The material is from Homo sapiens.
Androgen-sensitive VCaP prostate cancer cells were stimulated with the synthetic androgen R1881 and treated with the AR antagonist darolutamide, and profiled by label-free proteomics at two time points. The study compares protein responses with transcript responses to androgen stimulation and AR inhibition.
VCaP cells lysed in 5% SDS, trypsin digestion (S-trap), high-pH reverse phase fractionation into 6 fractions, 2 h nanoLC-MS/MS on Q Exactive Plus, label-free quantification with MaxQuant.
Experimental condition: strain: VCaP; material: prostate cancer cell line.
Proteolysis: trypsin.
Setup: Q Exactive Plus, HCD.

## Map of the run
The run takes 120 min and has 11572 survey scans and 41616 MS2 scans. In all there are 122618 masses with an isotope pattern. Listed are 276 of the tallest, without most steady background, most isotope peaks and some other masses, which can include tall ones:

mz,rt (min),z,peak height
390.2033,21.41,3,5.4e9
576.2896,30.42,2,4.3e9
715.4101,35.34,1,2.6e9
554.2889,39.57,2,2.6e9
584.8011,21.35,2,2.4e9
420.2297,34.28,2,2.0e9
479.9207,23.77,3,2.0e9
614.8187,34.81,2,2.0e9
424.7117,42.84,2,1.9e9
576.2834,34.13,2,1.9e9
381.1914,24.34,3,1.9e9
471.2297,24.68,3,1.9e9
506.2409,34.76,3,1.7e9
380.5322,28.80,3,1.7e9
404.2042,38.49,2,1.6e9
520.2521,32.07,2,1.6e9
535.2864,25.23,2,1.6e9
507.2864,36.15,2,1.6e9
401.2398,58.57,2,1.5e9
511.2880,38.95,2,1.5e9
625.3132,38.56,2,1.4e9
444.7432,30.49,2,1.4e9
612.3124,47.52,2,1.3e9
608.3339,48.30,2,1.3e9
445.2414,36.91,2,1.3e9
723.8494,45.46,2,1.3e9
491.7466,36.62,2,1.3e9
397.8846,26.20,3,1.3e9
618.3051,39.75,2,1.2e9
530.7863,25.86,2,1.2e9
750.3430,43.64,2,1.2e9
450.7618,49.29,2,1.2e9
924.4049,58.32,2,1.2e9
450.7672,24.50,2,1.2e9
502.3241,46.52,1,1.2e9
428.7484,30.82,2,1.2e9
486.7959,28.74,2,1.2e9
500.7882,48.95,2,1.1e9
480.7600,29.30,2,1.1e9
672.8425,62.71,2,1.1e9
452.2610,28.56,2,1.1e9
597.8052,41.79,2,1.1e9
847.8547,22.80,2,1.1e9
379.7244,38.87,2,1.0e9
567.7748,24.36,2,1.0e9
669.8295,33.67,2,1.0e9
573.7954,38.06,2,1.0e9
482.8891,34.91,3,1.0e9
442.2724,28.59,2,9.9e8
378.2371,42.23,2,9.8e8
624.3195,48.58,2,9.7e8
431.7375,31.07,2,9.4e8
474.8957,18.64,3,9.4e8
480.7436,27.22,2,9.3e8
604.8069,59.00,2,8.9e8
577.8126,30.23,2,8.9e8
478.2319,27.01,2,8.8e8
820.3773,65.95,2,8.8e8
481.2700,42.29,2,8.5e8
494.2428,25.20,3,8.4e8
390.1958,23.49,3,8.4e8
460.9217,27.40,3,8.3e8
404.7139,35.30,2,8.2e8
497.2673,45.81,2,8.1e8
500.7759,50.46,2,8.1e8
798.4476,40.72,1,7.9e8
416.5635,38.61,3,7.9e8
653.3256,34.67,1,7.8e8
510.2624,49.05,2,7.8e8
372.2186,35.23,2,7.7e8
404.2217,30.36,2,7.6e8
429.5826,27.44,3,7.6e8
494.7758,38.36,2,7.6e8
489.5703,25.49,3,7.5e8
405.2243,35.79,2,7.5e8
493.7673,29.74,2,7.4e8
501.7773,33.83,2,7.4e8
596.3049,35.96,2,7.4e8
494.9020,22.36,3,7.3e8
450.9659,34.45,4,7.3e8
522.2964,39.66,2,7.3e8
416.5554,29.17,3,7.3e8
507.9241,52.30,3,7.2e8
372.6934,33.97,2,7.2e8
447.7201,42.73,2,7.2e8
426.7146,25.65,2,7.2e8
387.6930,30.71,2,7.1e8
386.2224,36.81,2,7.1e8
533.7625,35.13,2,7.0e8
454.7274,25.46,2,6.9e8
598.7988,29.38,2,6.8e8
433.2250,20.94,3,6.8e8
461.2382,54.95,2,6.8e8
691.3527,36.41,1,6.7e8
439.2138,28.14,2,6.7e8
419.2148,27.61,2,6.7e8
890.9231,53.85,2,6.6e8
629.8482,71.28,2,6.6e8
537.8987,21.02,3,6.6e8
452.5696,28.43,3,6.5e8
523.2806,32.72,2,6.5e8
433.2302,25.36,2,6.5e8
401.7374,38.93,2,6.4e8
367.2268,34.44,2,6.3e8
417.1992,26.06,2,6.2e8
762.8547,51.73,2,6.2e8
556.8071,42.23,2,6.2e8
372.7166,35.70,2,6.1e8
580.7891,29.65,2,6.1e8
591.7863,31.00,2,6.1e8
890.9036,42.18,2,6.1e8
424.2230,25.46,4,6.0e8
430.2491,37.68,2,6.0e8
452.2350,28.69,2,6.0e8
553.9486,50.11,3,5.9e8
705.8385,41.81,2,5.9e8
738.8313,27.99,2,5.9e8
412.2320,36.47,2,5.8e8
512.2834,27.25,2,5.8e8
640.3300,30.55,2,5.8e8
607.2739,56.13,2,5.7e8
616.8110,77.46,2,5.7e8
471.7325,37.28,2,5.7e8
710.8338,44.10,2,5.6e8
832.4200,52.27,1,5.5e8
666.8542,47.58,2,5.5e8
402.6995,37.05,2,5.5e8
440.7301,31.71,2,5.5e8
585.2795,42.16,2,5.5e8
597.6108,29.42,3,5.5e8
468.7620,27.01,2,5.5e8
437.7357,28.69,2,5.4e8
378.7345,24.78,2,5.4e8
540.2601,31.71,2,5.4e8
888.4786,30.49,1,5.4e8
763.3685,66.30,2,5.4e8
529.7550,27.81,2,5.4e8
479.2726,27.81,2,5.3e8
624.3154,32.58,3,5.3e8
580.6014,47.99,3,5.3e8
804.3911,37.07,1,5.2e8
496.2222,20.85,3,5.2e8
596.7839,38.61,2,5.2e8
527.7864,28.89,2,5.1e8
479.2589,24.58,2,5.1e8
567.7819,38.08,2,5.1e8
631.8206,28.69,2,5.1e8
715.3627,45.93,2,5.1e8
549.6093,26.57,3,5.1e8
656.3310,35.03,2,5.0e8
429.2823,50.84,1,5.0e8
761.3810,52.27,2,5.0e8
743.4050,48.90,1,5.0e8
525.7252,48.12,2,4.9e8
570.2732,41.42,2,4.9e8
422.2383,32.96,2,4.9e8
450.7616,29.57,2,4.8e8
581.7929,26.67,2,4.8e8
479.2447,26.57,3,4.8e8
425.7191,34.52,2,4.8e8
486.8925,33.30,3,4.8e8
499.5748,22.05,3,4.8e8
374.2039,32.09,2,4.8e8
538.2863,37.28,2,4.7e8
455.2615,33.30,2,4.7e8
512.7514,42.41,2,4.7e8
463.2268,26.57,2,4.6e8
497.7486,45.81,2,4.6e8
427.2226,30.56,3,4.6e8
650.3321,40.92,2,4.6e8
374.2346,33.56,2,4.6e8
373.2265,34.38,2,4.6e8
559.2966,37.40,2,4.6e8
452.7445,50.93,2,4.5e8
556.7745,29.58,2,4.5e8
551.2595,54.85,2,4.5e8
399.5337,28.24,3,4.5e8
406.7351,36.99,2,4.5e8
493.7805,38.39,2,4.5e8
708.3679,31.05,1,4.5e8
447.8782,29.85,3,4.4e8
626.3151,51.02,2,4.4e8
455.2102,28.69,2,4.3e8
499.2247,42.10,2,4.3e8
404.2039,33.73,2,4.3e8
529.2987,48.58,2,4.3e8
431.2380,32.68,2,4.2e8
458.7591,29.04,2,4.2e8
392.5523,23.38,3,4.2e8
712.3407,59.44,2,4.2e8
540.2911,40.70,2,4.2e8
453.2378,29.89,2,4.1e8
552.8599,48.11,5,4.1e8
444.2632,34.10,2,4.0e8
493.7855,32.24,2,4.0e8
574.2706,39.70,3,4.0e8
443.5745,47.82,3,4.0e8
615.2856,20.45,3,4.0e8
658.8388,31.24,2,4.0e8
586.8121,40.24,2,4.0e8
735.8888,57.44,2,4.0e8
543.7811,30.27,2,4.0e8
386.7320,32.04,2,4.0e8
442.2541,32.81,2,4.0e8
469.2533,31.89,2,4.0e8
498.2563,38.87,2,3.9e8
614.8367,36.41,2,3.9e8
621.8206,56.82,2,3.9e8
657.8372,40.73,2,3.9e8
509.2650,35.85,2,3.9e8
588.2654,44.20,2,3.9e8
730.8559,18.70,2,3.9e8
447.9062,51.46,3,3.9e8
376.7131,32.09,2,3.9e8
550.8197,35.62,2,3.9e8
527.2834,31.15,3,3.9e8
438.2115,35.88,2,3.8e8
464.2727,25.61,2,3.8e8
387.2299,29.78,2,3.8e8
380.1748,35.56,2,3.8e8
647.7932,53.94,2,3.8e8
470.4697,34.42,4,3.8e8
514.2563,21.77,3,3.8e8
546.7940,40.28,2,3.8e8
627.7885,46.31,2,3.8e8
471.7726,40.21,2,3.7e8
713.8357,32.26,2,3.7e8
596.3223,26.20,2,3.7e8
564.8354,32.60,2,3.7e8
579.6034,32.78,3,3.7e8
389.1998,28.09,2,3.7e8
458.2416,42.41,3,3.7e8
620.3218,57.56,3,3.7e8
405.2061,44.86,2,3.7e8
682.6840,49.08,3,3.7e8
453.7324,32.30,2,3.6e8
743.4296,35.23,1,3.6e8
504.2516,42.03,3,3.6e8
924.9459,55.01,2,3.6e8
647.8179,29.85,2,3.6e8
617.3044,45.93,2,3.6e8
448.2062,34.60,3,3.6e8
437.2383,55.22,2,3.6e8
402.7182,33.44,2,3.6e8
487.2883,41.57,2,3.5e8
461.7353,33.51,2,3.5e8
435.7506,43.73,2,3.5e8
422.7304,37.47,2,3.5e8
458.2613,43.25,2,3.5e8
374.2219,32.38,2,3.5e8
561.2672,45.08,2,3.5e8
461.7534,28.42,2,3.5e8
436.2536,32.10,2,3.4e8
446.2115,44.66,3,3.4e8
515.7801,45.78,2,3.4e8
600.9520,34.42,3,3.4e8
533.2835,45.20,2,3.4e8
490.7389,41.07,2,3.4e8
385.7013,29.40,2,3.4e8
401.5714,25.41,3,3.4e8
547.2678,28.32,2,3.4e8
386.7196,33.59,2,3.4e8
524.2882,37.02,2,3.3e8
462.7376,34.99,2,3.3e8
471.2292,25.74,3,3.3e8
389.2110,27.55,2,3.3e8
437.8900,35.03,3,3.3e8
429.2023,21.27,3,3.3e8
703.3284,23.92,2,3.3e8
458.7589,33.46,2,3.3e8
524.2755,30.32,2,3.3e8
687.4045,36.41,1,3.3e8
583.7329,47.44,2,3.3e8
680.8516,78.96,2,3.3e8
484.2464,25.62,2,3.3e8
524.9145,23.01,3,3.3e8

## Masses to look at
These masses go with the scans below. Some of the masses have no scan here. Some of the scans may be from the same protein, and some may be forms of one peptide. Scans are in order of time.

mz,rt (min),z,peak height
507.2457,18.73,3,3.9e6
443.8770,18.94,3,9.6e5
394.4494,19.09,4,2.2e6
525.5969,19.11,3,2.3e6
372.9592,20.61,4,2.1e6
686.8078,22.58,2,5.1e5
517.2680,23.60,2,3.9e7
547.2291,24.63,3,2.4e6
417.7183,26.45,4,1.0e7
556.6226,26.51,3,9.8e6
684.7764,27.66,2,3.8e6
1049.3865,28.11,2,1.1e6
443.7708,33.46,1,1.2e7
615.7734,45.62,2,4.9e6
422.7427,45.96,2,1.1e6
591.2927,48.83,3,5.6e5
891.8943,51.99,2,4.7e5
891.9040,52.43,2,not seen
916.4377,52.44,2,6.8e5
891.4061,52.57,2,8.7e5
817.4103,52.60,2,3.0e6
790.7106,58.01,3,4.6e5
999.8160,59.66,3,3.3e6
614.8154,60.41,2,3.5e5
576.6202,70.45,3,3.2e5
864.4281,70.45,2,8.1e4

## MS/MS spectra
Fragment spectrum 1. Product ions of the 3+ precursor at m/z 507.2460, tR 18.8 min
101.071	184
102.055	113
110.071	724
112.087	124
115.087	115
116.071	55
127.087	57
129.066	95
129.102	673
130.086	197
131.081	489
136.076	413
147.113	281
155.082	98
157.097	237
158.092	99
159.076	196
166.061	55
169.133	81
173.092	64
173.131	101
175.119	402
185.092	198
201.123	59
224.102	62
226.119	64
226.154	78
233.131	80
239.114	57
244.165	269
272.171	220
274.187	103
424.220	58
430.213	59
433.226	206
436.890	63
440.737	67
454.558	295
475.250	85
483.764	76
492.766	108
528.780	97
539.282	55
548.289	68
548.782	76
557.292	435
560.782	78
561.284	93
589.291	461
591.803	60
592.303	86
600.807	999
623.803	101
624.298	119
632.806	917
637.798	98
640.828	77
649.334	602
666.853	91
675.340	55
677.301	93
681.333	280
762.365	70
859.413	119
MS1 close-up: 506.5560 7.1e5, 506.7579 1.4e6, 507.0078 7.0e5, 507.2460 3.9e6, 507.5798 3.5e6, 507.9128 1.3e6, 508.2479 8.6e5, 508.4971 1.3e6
Candidate: SAPSGPVR[+14.0157]SSSGM[+15.9949]GGR
Reliability: 35%
From: RNA-binding motif protein, X chromosome (RBMX, P38159), if the peptide is right
Fragment annotation: y1 175.119; y11(2+) 560.782; y12(2+) 589.291; y13(2+) 632.806; y14(2+) 681.333; y14(3+) 454.558; b2 159.076; y1-NH3 158.092; y11-CH4SO(2+) 528.780; y12-CH4SO(2+) 557.292; y13-CH4SO(2+) 600.807; y13-H2O(2+) 623.803; y13-NH3(2+) 624.298; y14-CH4SO(2+) 649.334; a2 131.081; immonium R-NH3 112.087; y11(2+) iso1 561.284

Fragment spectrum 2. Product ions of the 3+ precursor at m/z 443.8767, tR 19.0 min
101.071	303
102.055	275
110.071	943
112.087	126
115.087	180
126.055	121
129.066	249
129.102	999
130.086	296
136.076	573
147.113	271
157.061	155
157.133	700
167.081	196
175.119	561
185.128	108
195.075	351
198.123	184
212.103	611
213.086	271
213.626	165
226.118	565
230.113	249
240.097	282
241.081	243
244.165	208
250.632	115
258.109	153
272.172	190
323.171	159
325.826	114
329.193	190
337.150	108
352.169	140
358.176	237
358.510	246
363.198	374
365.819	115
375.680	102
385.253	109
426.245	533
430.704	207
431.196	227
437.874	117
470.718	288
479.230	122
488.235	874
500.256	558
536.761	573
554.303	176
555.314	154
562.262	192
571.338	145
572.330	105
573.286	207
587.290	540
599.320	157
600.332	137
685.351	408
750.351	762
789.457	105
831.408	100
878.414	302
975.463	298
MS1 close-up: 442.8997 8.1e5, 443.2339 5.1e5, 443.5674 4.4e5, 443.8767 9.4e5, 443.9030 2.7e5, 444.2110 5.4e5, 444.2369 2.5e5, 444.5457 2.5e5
Candidate: QEPPQYSHTSR
Reliability: 99%
From: Hepatocyte nuclear factor 1-beta (HNF1B, P35680)
Fragment annotation: y1 175.119; y3 363.198; y4 500.256; y4(2+) 250.632; y5 587.290; y6 750.351; y6(2+) 375.680; y7 878.414; y8 975.463; y8(2+) 488.235; y8(3+) 325.826; y9(2+) 536.761; y9(3+) 358.176; b2 258.109; y7-H2O(2+) 430.704; y7-NH3(2+) 431.196; y8-H2O(2+) 479.230; b2-H2O 240.097; b2-NH3 241.081; b3-H2O 337.150; b5-H2O 562.262; a1 101.071; a2 230.113; prec-H2O(3+) 437.874; int PQ-CO 198.123; int PQ 226.118; int PPQ 323.171; immonium E 102.055; immonium H 110.071; immonium R-NH3 112.087; immonium Y 136.076; y9(3+) iso1 358.510

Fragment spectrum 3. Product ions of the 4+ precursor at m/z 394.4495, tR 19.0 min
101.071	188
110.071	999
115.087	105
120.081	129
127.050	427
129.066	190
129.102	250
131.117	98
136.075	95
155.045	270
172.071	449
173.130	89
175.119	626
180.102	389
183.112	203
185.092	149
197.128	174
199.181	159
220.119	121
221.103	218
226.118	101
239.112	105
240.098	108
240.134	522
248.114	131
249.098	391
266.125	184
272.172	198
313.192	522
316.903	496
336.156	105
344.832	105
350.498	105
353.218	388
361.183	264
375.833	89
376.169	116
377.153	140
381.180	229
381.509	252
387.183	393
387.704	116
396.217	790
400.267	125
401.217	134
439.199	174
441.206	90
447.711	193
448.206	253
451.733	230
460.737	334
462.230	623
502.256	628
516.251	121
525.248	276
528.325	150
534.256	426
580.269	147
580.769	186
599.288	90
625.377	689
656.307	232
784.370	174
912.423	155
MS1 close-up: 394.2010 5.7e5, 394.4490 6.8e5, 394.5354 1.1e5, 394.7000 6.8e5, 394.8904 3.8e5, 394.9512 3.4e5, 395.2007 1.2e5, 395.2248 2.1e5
Candidate: GNLIQHQQGHTGER
Reliability: 99%
From: Zinc finger protein 417 (ZNF417, Q8TAU3) (or a close relative)
Fragment annotation: y1 175.119; y3 361.183; y4 462.230; y5 599.288; y6 656.307; y7 784.370; y8 912.423; y9(2+) 525.248; y9(3+) 350.498; b2 172.071; y8-H2O(2+) 447.711; y8-NH3(2+) 448.206; y10-H2O(2+) 580.269; y10-NH3(2+) 580.769; b2-NH3 155.045; b8-NH3(2+) 451.733; immonium Q 101.071; immonium H 110.071

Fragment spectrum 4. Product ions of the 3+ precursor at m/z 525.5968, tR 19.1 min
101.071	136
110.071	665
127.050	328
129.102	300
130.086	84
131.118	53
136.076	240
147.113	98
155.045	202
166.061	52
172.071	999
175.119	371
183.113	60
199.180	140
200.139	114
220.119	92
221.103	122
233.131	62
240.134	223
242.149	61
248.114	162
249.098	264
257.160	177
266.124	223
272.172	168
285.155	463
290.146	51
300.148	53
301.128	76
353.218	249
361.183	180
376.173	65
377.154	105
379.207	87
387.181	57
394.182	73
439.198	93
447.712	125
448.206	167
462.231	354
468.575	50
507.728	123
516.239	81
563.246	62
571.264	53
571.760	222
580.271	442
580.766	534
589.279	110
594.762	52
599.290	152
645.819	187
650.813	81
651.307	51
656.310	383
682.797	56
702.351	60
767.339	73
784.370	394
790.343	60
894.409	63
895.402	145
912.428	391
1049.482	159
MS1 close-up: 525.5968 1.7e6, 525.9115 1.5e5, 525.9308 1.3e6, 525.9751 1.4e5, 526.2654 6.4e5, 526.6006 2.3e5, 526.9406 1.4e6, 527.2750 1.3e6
Same neutral mass as scan 3, in a different charge state and at about the same time. The peaks in common include scan 3's b2, y1, y3, y4, y5, y6, y7 and y8.
Candidate: GNLIQHQQGHTGER
Reliability: 99%
From: Zinc finger protein 417 (ZNF417, Q8TAU3) (or a close relative)
Fragment annotation: y1 175.119; y3 361.183; y4 462.231; y5 599.290; y5(2+) 300.148; y6 656.310; y7 784.370; y8 912.428; y9 1049.482; y10(2+) 589.279; y11(2+) 645.819; y12(3+) 468.575; b2 172.071; b3 285.155; y7-NH3 767.339; y8-H2O 894.409; y8-NH3 895.402; y8-H2O(2+) 447.712; y8-NH3(2+) 448.206; y9-H2O(2+) 516.239; y10-H2O(2+) 580.271; y10-NH3(2+) 580.766; b2-NH3 155.045; a3 257.160; int IQ 242.149; int QH 266.124; int IQH 379.207; int QHQ 394.182; immonium Q 101.071; immonium H 110.071

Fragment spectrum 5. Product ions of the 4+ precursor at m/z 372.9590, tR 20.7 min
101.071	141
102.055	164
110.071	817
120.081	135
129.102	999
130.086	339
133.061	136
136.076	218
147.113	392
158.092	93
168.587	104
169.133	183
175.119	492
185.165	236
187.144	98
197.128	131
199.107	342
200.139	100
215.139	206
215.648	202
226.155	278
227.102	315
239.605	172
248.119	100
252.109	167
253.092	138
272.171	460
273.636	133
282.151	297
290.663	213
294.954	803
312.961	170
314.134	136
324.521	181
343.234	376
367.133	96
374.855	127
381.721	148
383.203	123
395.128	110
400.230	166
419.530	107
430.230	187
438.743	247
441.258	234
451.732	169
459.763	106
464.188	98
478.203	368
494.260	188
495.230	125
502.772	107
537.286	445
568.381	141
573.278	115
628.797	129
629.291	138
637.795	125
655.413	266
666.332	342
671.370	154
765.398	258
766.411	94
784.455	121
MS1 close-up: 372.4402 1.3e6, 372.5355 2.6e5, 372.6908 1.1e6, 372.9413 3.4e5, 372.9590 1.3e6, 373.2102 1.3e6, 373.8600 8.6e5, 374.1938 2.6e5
Candidate: KDHNIPESPKPVK
Reliability: 99%
From: Isoform 5 of Myosin-10 (MYH10, P35580-5)
Fragment annotation: y1 147.113; y3 343.234; y5 568.381; y6 655.413; y7 784.455; y8(2+) 441.258; b4 495.230; b4(2+) 248.119; y1-H2O 129.102; y1-NH3 130.086; b2-NH3 227.102; b4-NH3 478.203; b4-NH3(2+) 239.605; int PES 314.134; int DHN 367.133; immonium E 102.055; immonium H 110.071
Likely also present: VLEENHVEHQPR, charge 4, m/z 372.44; its peaks: y1 175.119; y2 272.171; y3 400.230; y4 537.286; y5 666.332; y6 765.398

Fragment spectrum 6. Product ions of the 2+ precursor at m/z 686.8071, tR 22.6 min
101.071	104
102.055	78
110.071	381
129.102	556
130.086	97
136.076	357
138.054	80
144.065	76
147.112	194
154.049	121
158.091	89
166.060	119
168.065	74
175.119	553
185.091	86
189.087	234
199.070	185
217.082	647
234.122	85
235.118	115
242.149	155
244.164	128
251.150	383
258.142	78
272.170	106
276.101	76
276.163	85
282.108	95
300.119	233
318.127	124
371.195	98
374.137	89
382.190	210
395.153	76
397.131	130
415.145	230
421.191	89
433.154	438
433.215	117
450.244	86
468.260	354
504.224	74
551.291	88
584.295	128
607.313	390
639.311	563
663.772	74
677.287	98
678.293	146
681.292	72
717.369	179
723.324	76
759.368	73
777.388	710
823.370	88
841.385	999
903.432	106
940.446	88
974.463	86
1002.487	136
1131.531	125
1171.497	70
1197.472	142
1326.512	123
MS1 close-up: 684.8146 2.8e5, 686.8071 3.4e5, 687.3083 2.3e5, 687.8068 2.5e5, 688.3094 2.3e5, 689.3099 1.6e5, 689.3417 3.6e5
Candidate: DTTDVPEM[+15.9949]PHSK
Reliability: 99%
From: Tyrosine-protein kinase ABL1 (ABL1, P00519)
Fragment annotation: y1 147.112; y4 468.260; y7 841.385; y7(2+) 421.191; y8 940.446; b2 217.082; b3 318.127; b4 433.154; y1-H2O 129.102; y1-NH3 130.086; y4-H2O 450.244; y5-CH4SO 551.291; y7-CH4SO 777.388; y7-H2O 823.370; b2-H2O 199.070; b3-H2O 300.119; b4-H2O 415.145; a2 189.087; prec-NH3(2+) 678.293; int PEM[+15.9949] 374.137; immonium E 102.055; immonium H 110.071

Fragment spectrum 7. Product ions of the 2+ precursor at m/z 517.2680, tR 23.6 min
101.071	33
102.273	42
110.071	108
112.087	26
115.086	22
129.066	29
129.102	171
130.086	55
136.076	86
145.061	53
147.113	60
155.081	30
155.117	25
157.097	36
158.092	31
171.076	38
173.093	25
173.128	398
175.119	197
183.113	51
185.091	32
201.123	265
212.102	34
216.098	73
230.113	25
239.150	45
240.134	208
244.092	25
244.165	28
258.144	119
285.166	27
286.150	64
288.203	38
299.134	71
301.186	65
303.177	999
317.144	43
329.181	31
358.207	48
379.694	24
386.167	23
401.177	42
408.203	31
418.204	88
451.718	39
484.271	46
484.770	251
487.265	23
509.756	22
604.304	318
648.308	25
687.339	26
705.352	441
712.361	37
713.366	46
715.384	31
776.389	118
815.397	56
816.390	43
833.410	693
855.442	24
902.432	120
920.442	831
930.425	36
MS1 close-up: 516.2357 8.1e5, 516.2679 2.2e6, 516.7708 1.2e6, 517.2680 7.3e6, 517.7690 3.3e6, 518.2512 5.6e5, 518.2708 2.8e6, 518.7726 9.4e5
Candidate: no reliable match

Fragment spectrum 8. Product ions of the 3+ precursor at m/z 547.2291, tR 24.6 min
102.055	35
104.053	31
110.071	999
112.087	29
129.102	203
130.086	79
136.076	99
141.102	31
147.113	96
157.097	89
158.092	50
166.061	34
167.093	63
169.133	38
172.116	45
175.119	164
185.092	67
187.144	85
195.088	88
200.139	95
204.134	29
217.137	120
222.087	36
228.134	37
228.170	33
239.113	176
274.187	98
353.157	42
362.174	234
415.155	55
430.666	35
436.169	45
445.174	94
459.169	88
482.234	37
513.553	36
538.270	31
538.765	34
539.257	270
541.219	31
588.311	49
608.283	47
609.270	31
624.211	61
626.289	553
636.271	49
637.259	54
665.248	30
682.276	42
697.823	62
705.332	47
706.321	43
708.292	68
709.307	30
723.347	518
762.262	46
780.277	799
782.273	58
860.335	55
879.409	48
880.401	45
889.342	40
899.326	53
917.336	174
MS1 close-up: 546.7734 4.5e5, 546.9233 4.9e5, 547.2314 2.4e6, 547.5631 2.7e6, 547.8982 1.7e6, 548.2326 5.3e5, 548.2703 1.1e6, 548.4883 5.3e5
Candidate: [+27.9949]-DRDYSDHPSGGSYR
Reliability: 85%
From: RNA-binding motif protein, X chromosome (RBMX, P38159) (or a close relative)
Fragment annotation: y1 175.119; y4 482.234; y5 539.257; y6 626.289; y7 723.347; y7(2+) 362.174; b3 415.155; b5 665.248; b6 780.277; b7 917.336; b7(2+) 459.169; y1-NH3 158.092; y6-H2O 608.283; y7-H2O 705.332; y7-NH3 706.321; b6-H2O 762.262; b7-H2O 899.326; a5 637.259; a7 889.342; prec-H2O(3+) 541.219; int PS-CO 157.097; int PS 185.092; immonium H 110.071; immonium R-NH3 112.087; immonium Y 136.076

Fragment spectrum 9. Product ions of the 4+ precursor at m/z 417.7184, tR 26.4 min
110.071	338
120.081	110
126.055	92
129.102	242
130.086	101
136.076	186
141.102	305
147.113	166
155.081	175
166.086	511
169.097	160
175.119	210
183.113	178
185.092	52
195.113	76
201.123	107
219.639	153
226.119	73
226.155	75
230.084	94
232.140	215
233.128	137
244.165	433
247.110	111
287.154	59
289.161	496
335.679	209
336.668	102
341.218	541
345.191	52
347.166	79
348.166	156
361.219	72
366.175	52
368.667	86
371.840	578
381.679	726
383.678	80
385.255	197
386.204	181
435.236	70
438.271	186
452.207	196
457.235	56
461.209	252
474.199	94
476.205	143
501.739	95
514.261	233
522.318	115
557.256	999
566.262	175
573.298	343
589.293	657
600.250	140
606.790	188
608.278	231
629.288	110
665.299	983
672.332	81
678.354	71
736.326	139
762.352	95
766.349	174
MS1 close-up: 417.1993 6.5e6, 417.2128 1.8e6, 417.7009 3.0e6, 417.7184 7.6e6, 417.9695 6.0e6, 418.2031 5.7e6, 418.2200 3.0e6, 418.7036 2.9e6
Candidate: EVHHDIREDVPPPK
Reliability: 90%
From: Coxsackievirus and adenovirus receptor (CXADR, P78310)
Fragment annotation: y1 147.113; y2 244.165; y3 341.218; y4 438.271; y4(2+) 219.639; b3 366.175; b9(2+) 566.262; y1-H2O 129.102; y1-NH3 130.086; y2-H2O 226.155; b3-H2O 348.166; b5-H2O 600.250; b9-H2O(2+) 557.256; b10-H2O(2+) 606.790; a2 201.123; int DIRE 514.261; immonium H 110.071
Likely also present: APGFGDNR, charge 2, m/z 417.20; its peaks: b2 169.097; y1 175.119; b3 226.119; y2 289.161; y4 461.209; y5 608.278; y6 665.299; y7 762.352

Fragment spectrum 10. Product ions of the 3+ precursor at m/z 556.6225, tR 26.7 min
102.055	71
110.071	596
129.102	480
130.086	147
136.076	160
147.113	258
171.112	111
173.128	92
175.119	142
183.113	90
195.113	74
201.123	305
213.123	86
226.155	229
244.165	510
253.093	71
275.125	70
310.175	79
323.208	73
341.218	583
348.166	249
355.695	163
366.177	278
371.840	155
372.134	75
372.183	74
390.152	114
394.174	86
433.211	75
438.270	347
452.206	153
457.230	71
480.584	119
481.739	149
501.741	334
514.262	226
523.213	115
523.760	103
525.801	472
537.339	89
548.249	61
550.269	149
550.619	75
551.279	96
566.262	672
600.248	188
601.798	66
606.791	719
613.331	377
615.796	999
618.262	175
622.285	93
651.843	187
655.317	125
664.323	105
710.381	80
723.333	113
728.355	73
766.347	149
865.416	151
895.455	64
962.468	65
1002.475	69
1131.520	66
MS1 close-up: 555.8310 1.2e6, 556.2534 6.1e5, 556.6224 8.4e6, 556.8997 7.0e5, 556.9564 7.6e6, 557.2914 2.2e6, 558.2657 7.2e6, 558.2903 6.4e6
The same neutral mass as scan 9, at another charge and at about the same time. Recurring here: that scan's b3, b9(2+), y1, y2, y3 and y4.
Candidate: EVHHDIREDVPPPK
Reliability: 99%
From: Coxsackievirus and adenovirus receptor (CXADR, P78310)
Fragment annotation: y1 147.113; y2 244.165; y3 341.218; y3(2+) 171.112; y4 438.270; y5 537.339; y9(2+) 525.801; y11(2+) 651.843; y12(3+) 480.584; b3 366.177; b5 618.262; b9 1131.520; b9(2+) 566.262; b10(2+) 615.796; b11(2+) 664.323; y1-H2O 129.102; y1-NH3 130.086; y2-H2O 226.155; y3-H2O 323.208; b3-H2O 348.166; b5-H2O 600.248; b10-H2O(2+) 606.791; b11-H2O(2+) 655.317; a1 102.055; a2 201.123; prec-H2O(3+) 550.619; int PP 195.113; int HD 253.093; int HH 275.125; int HHD 390.152; int DIRE 514.262; immonium H 110.071

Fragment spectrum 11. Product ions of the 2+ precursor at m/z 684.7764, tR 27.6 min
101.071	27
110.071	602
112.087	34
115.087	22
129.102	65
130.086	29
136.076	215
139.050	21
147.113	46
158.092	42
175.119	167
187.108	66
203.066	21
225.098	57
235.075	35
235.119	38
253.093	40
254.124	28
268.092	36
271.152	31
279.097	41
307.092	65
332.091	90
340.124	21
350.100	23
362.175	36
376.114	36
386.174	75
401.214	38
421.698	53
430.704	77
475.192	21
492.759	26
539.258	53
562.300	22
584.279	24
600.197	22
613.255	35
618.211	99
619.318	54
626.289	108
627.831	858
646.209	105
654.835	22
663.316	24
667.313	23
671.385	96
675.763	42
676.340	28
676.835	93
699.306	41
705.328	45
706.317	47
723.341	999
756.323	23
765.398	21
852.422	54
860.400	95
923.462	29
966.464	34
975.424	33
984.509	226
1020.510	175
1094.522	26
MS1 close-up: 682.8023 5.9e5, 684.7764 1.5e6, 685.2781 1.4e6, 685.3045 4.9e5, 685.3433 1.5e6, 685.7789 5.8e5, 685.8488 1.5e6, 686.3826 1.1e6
Against scan 8, this peptide measures about 271.13 Da lighter. Recurring here: scan 8's y1, y5, y6, y7 and y7(2+). Shifted by that mass: scan 8's b7 to 646.209 (b5 here).
Candidate: [+27.9949]-DYSDHPSGGSYR
Reliability: 85%
From: RNA-binding motif protein, X chromosome (RBMX, P38159) (or a close relative)
Fragment annotation: y1 175.119; y5 539.258; y6 626.289; y7 723.341; y7(2+) 362.175; y8 860.400; y8(2+) 430.704; y9 975.424; b2 307.092; b5 646.209; y1-NH3 158.092; y7-H2O 705.328; y7-NH3 706.317; y8-H2O(2+) 421.698; b3-H2O 376.114; a2 279.097; a5 618.211; prec-H2O(2+) 675.763; int SD 203.066; int DH-CO 225.098; int HP 235.119; int DH 253.093; int SDH 340.124; immonium H 110.071; immonium R-NH3 112.087; immonium Y 136.076

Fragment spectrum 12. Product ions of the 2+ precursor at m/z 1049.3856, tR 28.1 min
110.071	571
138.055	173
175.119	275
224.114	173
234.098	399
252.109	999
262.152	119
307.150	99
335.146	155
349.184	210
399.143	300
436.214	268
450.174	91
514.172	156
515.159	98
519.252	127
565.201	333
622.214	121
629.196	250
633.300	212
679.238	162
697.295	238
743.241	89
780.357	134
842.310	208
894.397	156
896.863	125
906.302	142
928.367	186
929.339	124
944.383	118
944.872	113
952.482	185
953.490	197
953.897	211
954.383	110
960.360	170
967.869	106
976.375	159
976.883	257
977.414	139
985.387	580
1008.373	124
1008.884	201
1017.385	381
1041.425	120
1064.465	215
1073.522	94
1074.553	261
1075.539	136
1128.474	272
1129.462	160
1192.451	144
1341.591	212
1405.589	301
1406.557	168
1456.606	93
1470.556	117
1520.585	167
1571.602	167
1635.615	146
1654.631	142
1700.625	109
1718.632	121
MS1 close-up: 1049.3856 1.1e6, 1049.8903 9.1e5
Candidate: GGHM[+15.9949]DDGGYSM[+31.9898]NFNMSSSR
Reliability: 60%
Competing matches: GGHM[+15.9949]DDGGYSMNFNM[+31.9898]SSSR, probability 30%
These differ only in where the modification sits.
From: RNA-binding motif protein, X chromosome (RBMX, P38159) (or a close relative)
Fragment annotation for the leading candidate: y1 175.119; y2 262.152; y3 349.184; y4 436.214; b3 252.109; b4 399.143; b5 514.172; b6 629.196; b8 743.241; b9 906.302; b3-H2O 234.098; b4-CH4SO 335.146; b5-CH4SO 450.174; b6-CH4SO 565.201; b8-CH4SO 679.238; b9-CH4SO 842.310; b10-CH4SO 929.339; a3 224.114; prec-CH4SO(2+) 1017.385; immonium H 110.071

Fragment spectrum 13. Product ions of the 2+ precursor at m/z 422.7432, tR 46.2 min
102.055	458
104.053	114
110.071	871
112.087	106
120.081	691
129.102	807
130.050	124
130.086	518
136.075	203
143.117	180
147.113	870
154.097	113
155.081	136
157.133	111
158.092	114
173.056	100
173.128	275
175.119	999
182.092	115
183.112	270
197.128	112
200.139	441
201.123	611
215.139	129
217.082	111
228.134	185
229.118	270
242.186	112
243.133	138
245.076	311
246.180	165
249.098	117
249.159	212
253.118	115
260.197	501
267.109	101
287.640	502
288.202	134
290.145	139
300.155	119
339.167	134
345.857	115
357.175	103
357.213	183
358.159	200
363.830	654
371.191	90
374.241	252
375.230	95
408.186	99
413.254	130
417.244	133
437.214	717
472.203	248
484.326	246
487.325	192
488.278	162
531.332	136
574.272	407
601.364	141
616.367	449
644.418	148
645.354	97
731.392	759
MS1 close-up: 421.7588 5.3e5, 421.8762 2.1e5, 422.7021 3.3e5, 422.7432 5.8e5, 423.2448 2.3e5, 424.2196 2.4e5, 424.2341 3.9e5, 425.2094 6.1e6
Candidate: IDELNLK
Reliability: 99%
From: Centrosomal protein of 135 kDa (CEP135, Q66GS9)
Fragment annotation: y1 147.113; y2 260.197; y3 374.241; y4 487.325; y5 616.367; y6 731.392; b2 229.118; b3 358.159; y1-H2O 129.102; y1-NH3 130.086; y2-H2O 242.186; y3-NH3 357.213; a2 201.123; int ELN-H2O 339.167; int ELN 357.175; int DELN 472.203; immonium E 102.055

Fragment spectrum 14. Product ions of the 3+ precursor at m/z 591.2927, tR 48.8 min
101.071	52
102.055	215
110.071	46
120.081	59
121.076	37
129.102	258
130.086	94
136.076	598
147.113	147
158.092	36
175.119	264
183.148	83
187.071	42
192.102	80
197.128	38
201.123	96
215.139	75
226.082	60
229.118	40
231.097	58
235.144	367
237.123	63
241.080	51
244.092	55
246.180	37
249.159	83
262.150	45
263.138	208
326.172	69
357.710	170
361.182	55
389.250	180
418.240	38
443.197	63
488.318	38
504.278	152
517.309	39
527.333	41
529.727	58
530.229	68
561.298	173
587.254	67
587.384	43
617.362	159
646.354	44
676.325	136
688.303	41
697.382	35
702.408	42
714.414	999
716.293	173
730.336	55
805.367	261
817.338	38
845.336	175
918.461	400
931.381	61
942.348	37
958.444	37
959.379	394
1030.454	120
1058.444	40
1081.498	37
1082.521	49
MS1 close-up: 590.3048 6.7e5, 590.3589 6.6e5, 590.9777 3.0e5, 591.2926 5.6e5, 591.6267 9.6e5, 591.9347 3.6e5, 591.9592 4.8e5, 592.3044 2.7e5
Candidate: GRNDSGEENVPLDLTR
Reliability: 99%
From: Rapamycin-insensitive companion of mTOR (RICTOR, Q6R327)
Fragment annotation: y1 175.119; y3 389.250; y4 504.278; y5 617.362; y6 714.414; y6(2+) 357.710; b4 443.197; b5 530.229; b6 587.254; b7 716.293; b8 845.336; b9 959.379; b10 1058.444; b10(2+) 529.727; y1-NH3 158.092; y6-NH3 697.382; b9-NH3 942.348; a7 688.303; a8 817.338; a9 931.381; a10 1030.454; int PLD 326.172; immonium E 102.055

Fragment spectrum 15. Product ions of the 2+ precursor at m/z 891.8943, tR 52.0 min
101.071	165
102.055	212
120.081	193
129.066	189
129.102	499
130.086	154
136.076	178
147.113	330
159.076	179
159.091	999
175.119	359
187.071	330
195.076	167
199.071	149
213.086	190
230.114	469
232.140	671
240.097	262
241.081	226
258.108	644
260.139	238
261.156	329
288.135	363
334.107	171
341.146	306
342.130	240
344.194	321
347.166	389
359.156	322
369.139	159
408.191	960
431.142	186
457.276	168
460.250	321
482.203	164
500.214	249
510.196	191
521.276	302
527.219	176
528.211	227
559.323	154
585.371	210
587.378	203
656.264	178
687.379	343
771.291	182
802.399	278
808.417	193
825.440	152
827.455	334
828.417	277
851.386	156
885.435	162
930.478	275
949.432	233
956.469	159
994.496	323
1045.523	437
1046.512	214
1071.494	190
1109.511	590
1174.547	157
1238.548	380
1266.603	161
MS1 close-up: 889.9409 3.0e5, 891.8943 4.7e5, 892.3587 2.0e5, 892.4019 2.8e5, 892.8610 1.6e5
Candidate: QETWEN[+0.9840]GESSLIM[+15.9949]NK
Reliability: 99%
From: Zinc finger and BTB domain-containing protein 10 (ZBTB10, Q96DT7)
Fragment annotation: y1 147.113; y2 261.156; y3 408.191; y4 521.276; y7 808.417; y9 994.496; y10 1109.511; y11 1238.548; b2 258.108; b3 359.156; y1-H2O 129.102; y1-NH3 130.086; y3-CH4SO 344.194; y4-CH4SO 457.276; b2-H2O 240.097; b2-NH3 241.081; b3-H2O 341.146; b3-NH3 342.130; b4-H2O 527.219; b4-NH3 528.211; b5-H2O 656.264; b6-H2O 771.291; a1 101.071; a2 230.114; int GE-CO 159.076; int GE 187.071; int TW-CO 260.139; int TW 288.135; int EN[+0.9840]GE 431.142; immonium E 102.055; immonium W 159.091

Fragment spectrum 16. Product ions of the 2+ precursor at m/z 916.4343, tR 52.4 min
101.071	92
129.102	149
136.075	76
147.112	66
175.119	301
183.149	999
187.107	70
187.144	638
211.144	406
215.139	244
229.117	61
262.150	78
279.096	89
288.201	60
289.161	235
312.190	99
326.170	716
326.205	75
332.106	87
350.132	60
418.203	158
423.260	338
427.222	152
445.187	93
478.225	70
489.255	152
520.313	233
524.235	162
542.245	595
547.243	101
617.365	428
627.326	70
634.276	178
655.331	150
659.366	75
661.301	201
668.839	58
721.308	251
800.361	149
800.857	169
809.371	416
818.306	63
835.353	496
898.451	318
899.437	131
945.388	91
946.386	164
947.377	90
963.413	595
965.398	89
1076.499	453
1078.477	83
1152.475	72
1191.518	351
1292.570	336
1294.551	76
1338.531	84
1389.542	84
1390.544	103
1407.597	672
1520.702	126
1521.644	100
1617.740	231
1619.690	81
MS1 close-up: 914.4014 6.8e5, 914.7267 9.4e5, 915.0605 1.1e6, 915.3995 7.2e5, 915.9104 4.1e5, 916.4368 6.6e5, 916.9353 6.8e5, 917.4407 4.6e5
Candidate: TLPIDTDIQNSSEENR
Reliability: 99%
From: Spindle and centriole-associated protein 1 (SPICE1, Q8N0Z3)
Fragment annotation: y1 175.119; y2 289.161; y3 418.203; y4 547.243; y5 634.276; y6 721.308; y7 835.353; y8 963.413; y9 1076.499; y10 1191.518; y11 1292.570; y12 1407.597; y14 1617.740; y14(2+) 809.371; b2 215.139; b3 312.190; y8-NH3 946.386; y14-H2O(2+) 800.361; y14-NH3(2+) 800.857; a2 187.144; int LP-CO 183.149; int LP 211.144; int ID 229.117; int PID 326.170; int DTD 332.106; int PIDT 427.222; int PIDTD 542.245; int PIDTDI 655.331; immonium Q 101.071

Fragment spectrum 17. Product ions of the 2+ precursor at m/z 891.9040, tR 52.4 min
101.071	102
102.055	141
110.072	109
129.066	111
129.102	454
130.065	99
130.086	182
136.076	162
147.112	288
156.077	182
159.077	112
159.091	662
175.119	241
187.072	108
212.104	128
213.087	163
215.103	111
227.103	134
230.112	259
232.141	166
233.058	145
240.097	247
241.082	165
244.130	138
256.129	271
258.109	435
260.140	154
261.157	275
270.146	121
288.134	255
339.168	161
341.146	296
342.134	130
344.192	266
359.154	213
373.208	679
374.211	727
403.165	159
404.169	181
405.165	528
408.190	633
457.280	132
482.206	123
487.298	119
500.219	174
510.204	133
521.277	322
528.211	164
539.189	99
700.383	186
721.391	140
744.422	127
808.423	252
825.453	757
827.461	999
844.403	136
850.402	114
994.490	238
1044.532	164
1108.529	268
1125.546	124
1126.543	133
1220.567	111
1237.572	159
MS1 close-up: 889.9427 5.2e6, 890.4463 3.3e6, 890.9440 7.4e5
Candidate: QETWENGESSLIM[+15.9949]NK selected as M+1
Reliability: 99%
From: Zinc finger and BTB domain-containing protein 10 (ZBTB10, Q96DT7)
Fragment annotation: y1 147.112; y2 261.157; y3 408.190; y4 521.277; y6 721.391; y7 808.423; y9 994.490; y10 1108.529; y11 1237.572; b2 258.109; b3 359.154; y1-H2O 129.102; y1-NH3 130.086; y2-NH3 244.130; y3-CH4SO 344.192; y4-CH4SO 457.280; y7-CH4SO 744.422; y10-CH4SO 1044.532; b2-H2O 240.097; b2-NH3 241.082; b3-H2O 341.146; b3-NH3 342.134; b4-NH3 528.211; a1 101.071; a2 230.112; int LIM[+15.9949] 374.211; immonium E 102.055; immonium W 159.091

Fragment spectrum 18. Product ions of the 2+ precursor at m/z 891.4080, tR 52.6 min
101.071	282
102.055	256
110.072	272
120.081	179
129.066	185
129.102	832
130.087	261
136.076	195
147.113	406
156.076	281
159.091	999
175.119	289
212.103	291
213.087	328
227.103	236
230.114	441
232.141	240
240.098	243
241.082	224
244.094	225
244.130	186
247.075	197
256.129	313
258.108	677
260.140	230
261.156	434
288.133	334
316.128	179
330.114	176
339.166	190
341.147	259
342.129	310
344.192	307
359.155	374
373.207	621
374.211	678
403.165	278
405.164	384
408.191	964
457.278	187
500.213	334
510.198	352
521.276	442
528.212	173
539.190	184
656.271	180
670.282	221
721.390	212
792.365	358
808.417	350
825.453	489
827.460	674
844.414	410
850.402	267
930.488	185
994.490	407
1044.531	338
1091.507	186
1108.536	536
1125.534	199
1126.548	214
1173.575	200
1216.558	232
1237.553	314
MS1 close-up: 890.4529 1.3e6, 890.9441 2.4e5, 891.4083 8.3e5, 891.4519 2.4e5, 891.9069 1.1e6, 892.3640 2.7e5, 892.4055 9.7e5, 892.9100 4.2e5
Against scan 15, the neutral mass is about 0.97 Da lighter. The peaks in common include scan 15's b2, b3, y1, y2, y3, y4, y7 and y9. Moved by the same mass: scan 15's y10 to 1108.536, y11 to 1237.553.
Candidate: QETWENGESSLIM[+15.9949]NK
Reliability: 99%
From: Zinc finger and BTB domain-containing protein 10 (ZBTB10, Q96DT7)
Fragment annotation: y1 147.113; y2 261.156; y3 408.191; y4 521.276; y6 721.390; y7 808.417; y9 994.490; y10 1108.536; y11 1237.553; b2 258.108; b3 359.155; y1-H2O 129.102; y1-NH3 130.087; y2-NH3 244.130; y3-CH4SO 344.192; y4-CH4SO 457.278; y9-CH4SO 930.488; y10-CH4SO 1044.531; y10-NH3 1091.507; y11-CH4SO 1173.575; b2-H2O 240.098; b2-NH3 241.082; b3-H2O 341.147; b3-NH3 342.129; b4-NH3 528.212; b5-H2O 656.271; a1 101.071; a2 230.114; int EN 244.094; int TW-CO 260.140; int TW 288.133; int WE 316.128; int LIM[+15.9949] 374.211; immonium E 102.055; immonium W 159.091

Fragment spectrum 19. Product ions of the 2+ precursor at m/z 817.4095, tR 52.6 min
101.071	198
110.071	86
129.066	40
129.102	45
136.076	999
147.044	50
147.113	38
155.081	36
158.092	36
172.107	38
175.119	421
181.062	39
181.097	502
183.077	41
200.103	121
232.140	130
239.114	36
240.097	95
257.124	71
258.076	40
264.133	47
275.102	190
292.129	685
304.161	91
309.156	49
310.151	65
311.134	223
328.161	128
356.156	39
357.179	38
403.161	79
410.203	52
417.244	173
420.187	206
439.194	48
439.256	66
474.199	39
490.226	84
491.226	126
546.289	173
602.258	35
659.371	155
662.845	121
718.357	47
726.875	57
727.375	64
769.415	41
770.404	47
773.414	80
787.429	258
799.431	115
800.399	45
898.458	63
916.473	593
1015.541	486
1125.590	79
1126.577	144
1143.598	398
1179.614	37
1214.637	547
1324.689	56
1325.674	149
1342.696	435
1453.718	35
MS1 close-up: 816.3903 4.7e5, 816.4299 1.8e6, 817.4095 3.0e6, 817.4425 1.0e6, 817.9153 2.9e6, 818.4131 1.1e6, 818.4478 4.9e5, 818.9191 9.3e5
Candidate: YQQAQVEQLELER
Reliability: 99%
From: Mastermind-like protein 3 (MAML3, Q96JK9)
Fragment annotation: y1 175.119; y2 304.161; y3 417.244; y4 546.289; y5 659.371; y6 787.429; y7 916.473; y8 1015.541; y9 1143.598; y10 1214.637; y11 1342.696; b2 292.129; b3 420.187; b4 491.226; b6 718.357; y1-NH3 158.092; y6-H2O 769.415; y6-NH3 770.404; y7-H2O 898.458; y9-H2O 1125.590; y9-NH3 1126.577; y11-H2O 1324.689; y11-NH3 1325.674; y11-H2O(2+) 662.845; y12-NH3 1453.718; y12-H2O(2+) 726.875; b2-NH3 275.102; b3-NH3 403.161; b4-NH3 474.199; b5-NH3 602.258; a2 264.133; int QA-CO 172.107; int QA 200.103; int QQ 257.124; int QQA 328.161; int QVE 357.179; immonium Q 101.071; immonium Y 136.076; y12-H2O(2+) iso1 727.375

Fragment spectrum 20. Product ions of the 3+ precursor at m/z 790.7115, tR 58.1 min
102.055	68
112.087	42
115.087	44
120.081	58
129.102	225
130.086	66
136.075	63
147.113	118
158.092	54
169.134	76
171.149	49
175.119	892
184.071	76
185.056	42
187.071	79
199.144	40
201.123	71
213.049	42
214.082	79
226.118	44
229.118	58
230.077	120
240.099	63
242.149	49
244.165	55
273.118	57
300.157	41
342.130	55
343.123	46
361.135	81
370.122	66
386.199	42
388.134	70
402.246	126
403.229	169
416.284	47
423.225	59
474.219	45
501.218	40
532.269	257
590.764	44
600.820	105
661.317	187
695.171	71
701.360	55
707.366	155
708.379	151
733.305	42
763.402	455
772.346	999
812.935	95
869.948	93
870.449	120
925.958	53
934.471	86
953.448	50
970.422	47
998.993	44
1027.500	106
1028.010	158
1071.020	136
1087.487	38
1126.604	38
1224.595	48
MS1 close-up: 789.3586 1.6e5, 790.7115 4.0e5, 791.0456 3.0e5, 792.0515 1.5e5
Candidate: NDSGEENVPLDLTREPSDNLR
Reliability: 99%
From: Rapamycin-insensitive companion of mTOR (RICTOR, Q6R327)
Fragment annotation: y1 175.119; y3 402.246; y6 701.360; y10(2+) 600.820; y13(2+) 763.402; y14(2+) 812.935; y15(2+) 869.948; y16(2+) 934.471; y17(2+) 998.993; y18(2+) 1027.500; y19(2+) 1071.020; b2 230.077; y1-NH3 158.092; y16-NH3(2+) 925.958; b2-NH3 213.049; immonium E 102.055; immonium R-NH3 112.087; y15(2+) iso1 870.449; y18(2+) iso1 1028.010

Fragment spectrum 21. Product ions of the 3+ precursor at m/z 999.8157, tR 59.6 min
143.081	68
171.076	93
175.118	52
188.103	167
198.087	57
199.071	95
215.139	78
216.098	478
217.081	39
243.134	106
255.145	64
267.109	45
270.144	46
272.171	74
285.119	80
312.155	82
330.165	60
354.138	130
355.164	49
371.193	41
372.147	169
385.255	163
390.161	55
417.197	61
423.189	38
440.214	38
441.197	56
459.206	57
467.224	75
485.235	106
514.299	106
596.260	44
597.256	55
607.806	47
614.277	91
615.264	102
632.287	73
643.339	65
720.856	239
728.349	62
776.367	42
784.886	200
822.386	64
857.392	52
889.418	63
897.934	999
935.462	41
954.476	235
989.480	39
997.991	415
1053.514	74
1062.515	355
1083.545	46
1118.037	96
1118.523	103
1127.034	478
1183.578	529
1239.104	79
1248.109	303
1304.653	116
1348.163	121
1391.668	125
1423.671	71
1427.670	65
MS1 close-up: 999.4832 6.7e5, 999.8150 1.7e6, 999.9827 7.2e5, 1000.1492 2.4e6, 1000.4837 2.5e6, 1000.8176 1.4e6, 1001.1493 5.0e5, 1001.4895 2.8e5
Candidate: NTSSLELEESLPEQPETGRQEEELPR
Reliability: 99%
From: Rab11 family-interacting protein 1 (RAB11FIP1, Q6WKZ4)
Fragment annotation: y1 175.118; y2 272.171; y3 385.255; y4 514.299; y5 643.339; y10(2+) 607.806; y12(2+) 720.856; y13(2+) 784.886; y15(2+) 897.934; y16(2+) 954.476; y17(2+) 997.991; y18(2+) 1062.515; y19(2+) 1127.034; y20(2+) 1183.578; y23(2+) 1348.163; y24(2+) 1391.668; b2 216.098; b4 390.161; b6 632.287; y2-NH3 255.145; y12-NH3 1423.671; y13-NH3(2+) 776.367; y15-NH3(2+) 889.418; y17-NH3(2+) 989.480; y18-H2O(2+) 1053.514; y19-H2O(2+) 1118.037; y19-NH3(2+) 1118.523; b2-H2O 198.087; b2-NH3 199.071; b3-H2O 285.119; b4-H2O 372.147; b5-H2O 485.235; b6-H2O 614.277; b6-NH3 615.264; b7-NH3 728.349; b8-NH3 857.392; a2 188.103; int LE-CO 215.139; int ES 217.081; int LE 243.134; int SLE-H2O 312.155; int SLE 330.165; int SSLE 417.197; int LEES 459.206

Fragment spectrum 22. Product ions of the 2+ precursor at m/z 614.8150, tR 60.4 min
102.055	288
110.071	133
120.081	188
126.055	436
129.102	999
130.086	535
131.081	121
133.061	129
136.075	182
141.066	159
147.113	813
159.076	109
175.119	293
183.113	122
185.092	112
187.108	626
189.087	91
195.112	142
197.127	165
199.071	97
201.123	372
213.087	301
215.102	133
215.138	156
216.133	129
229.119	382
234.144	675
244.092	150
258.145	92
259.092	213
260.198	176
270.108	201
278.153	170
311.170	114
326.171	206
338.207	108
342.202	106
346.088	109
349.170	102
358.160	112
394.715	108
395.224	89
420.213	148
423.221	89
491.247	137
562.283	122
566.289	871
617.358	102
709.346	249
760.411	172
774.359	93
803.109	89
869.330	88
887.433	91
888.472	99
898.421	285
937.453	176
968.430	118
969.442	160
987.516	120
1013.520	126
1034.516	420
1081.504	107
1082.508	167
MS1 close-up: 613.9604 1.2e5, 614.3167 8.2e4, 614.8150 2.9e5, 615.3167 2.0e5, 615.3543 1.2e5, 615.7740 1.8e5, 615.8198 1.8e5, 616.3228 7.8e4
Candidate: unknown

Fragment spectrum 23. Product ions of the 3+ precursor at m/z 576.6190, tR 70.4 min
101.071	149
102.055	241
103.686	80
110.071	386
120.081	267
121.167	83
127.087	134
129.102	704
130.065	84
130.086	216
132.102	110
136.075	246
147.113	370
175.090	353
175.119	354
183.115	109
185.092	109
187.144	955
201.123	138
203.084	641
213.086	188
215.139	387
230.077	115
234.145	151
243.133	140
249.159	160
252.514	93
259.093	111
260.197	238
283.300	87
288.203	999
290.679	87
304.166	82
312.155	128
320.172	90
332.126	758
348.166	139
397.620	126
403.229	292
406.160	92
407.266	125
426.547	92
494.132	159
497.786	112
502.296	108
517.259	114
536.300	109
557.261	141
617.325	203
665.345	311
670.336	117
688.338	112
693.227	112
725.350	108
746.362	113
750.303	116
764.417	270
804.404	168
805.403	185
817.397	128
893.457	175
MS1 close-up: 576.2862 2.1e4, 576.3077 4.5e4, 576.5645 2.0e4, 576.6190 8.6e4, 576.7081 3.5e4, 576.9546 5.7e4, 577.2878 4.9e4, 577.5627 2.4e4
Candidate: TLKEDTM[+15.9949]EVEEFLK
Reliability: 99%
From: Tyrosine-protein kinase ABL1 (ABL1, P00519) (or a close relative)
Fragment annotation: y1 147.113; y2 260.197; y3 407.266; y4 536.300; y5 665.345; y6 764.417; y7 893.457; b2 215.139; b6 688.338; y1-H2O 129.102; y1-NH3 130.086; b6-H2O 670.336; a2 187.144; int EEF 406.160; immonium E 102.055; immonium F 120.081

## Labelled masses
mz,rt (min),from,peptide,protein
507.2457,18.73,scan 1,SAPSGPVR[+14.0157]SSSGM[+15.9949]GGR (only a guess),"RBMX, if the peptide is right"
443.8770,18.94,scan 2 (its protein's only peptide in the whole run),QEPPQYSHTSR,HNF1B (rests on one peptide)
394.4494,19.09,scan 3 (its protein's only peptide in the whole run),GNLIQHQQGHTGER,ZNF417 (or a close relative) (rests on one peptide)
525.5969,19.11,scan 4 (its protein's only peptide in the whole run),GNLIQHQQGHTGER,ZNF417 (or a close relative) (rests on one peptide)
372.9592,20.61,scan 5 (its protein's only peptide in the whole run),KDHNIPESPKPVK,MYH10 (rests on one peptide)
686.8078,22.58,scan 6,DTTDVPEM[+15.9949]PHSK,ABL1
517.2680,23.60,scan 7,unassigned,-
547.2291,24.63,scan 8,[+27.9949]-DRDYSDHPSGGSYR,RBMX (or a close relative)
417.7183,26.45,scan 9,EVHHDIREDVPPPK,CXADR
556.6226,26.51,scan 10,EVHHDIREDVPPPK,CXADR
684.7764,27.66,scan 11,[+27.9949]-DYSDHPSGGSYR,RBMX (or a close relative)
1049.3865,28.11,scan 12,GGHM[+15.9949]DDGGYSM[+31.9898]NFNMSSSR (site uncertain),RBMX (or a close relative)
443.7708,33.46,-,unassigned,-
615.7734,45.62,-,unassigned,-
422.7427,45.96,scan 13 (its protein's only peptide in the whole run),IDELNLK,CEP135 (rests on one peptide)
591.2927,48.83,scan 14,GRNDSGEENVPLDLTR,RICTOR
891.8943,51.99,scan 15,QETWEN[+0.9840]GESSLIM[+15.9949]NK,ZBTB10
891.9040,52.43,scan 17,QETWENGESSLIM[+15.9949]NK selected as M+1,ZBTB10
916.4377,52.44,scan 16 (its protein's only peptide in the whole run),TLPIDTDIQNSSEENR,SPICE1 (rests on one peptide)
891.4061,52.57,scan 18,QETWENGESSLIM[+15.9949]NK,ZBTB10
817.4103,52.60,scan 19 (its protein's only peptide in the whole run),YQQAQVEQLELER,MAML3 (rests on one peptide)
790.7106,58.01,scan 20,NDSGEENVPLDLTREPSDNLR,RICTOR
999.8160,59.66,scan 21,NTSSLELEESLPEQPETGRQEEELPR,RAB11FIP1
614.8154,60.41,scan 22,unassigned,-
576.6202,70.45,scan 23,TLKEDTM[+15.9949]EVEEFLK,ABL1 (or a close relative)
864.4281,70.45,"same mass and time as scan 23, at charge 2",TLKEDTM[+15.9949]EVEEFLK,ABL1 (or a close relative)

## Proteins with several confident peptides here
- Scans 6 and 23: 2 peptides of Tyrosine-protein kinase ABL1 (ABL1, P00519). These scans cover residues 272-285 and 543-554 of its 1130 residues. 1 of the peptides could also come from a close relative.
- Scans 8, 11 and 12: 3 peptides of RNA-binding motif protein, X chromosome (RBMX, P38159). These scans cover residues 126-144 and 269-282 of its 391 residues. Each could also come from a close relative. Scan 1 may belong here too.
- Scans 14 and 20: 2 peptides of Rapamycin-insensitive companion of mTOR (RICTOR, Q6R327). These scans cover residues 17-39 of its 1708 residues.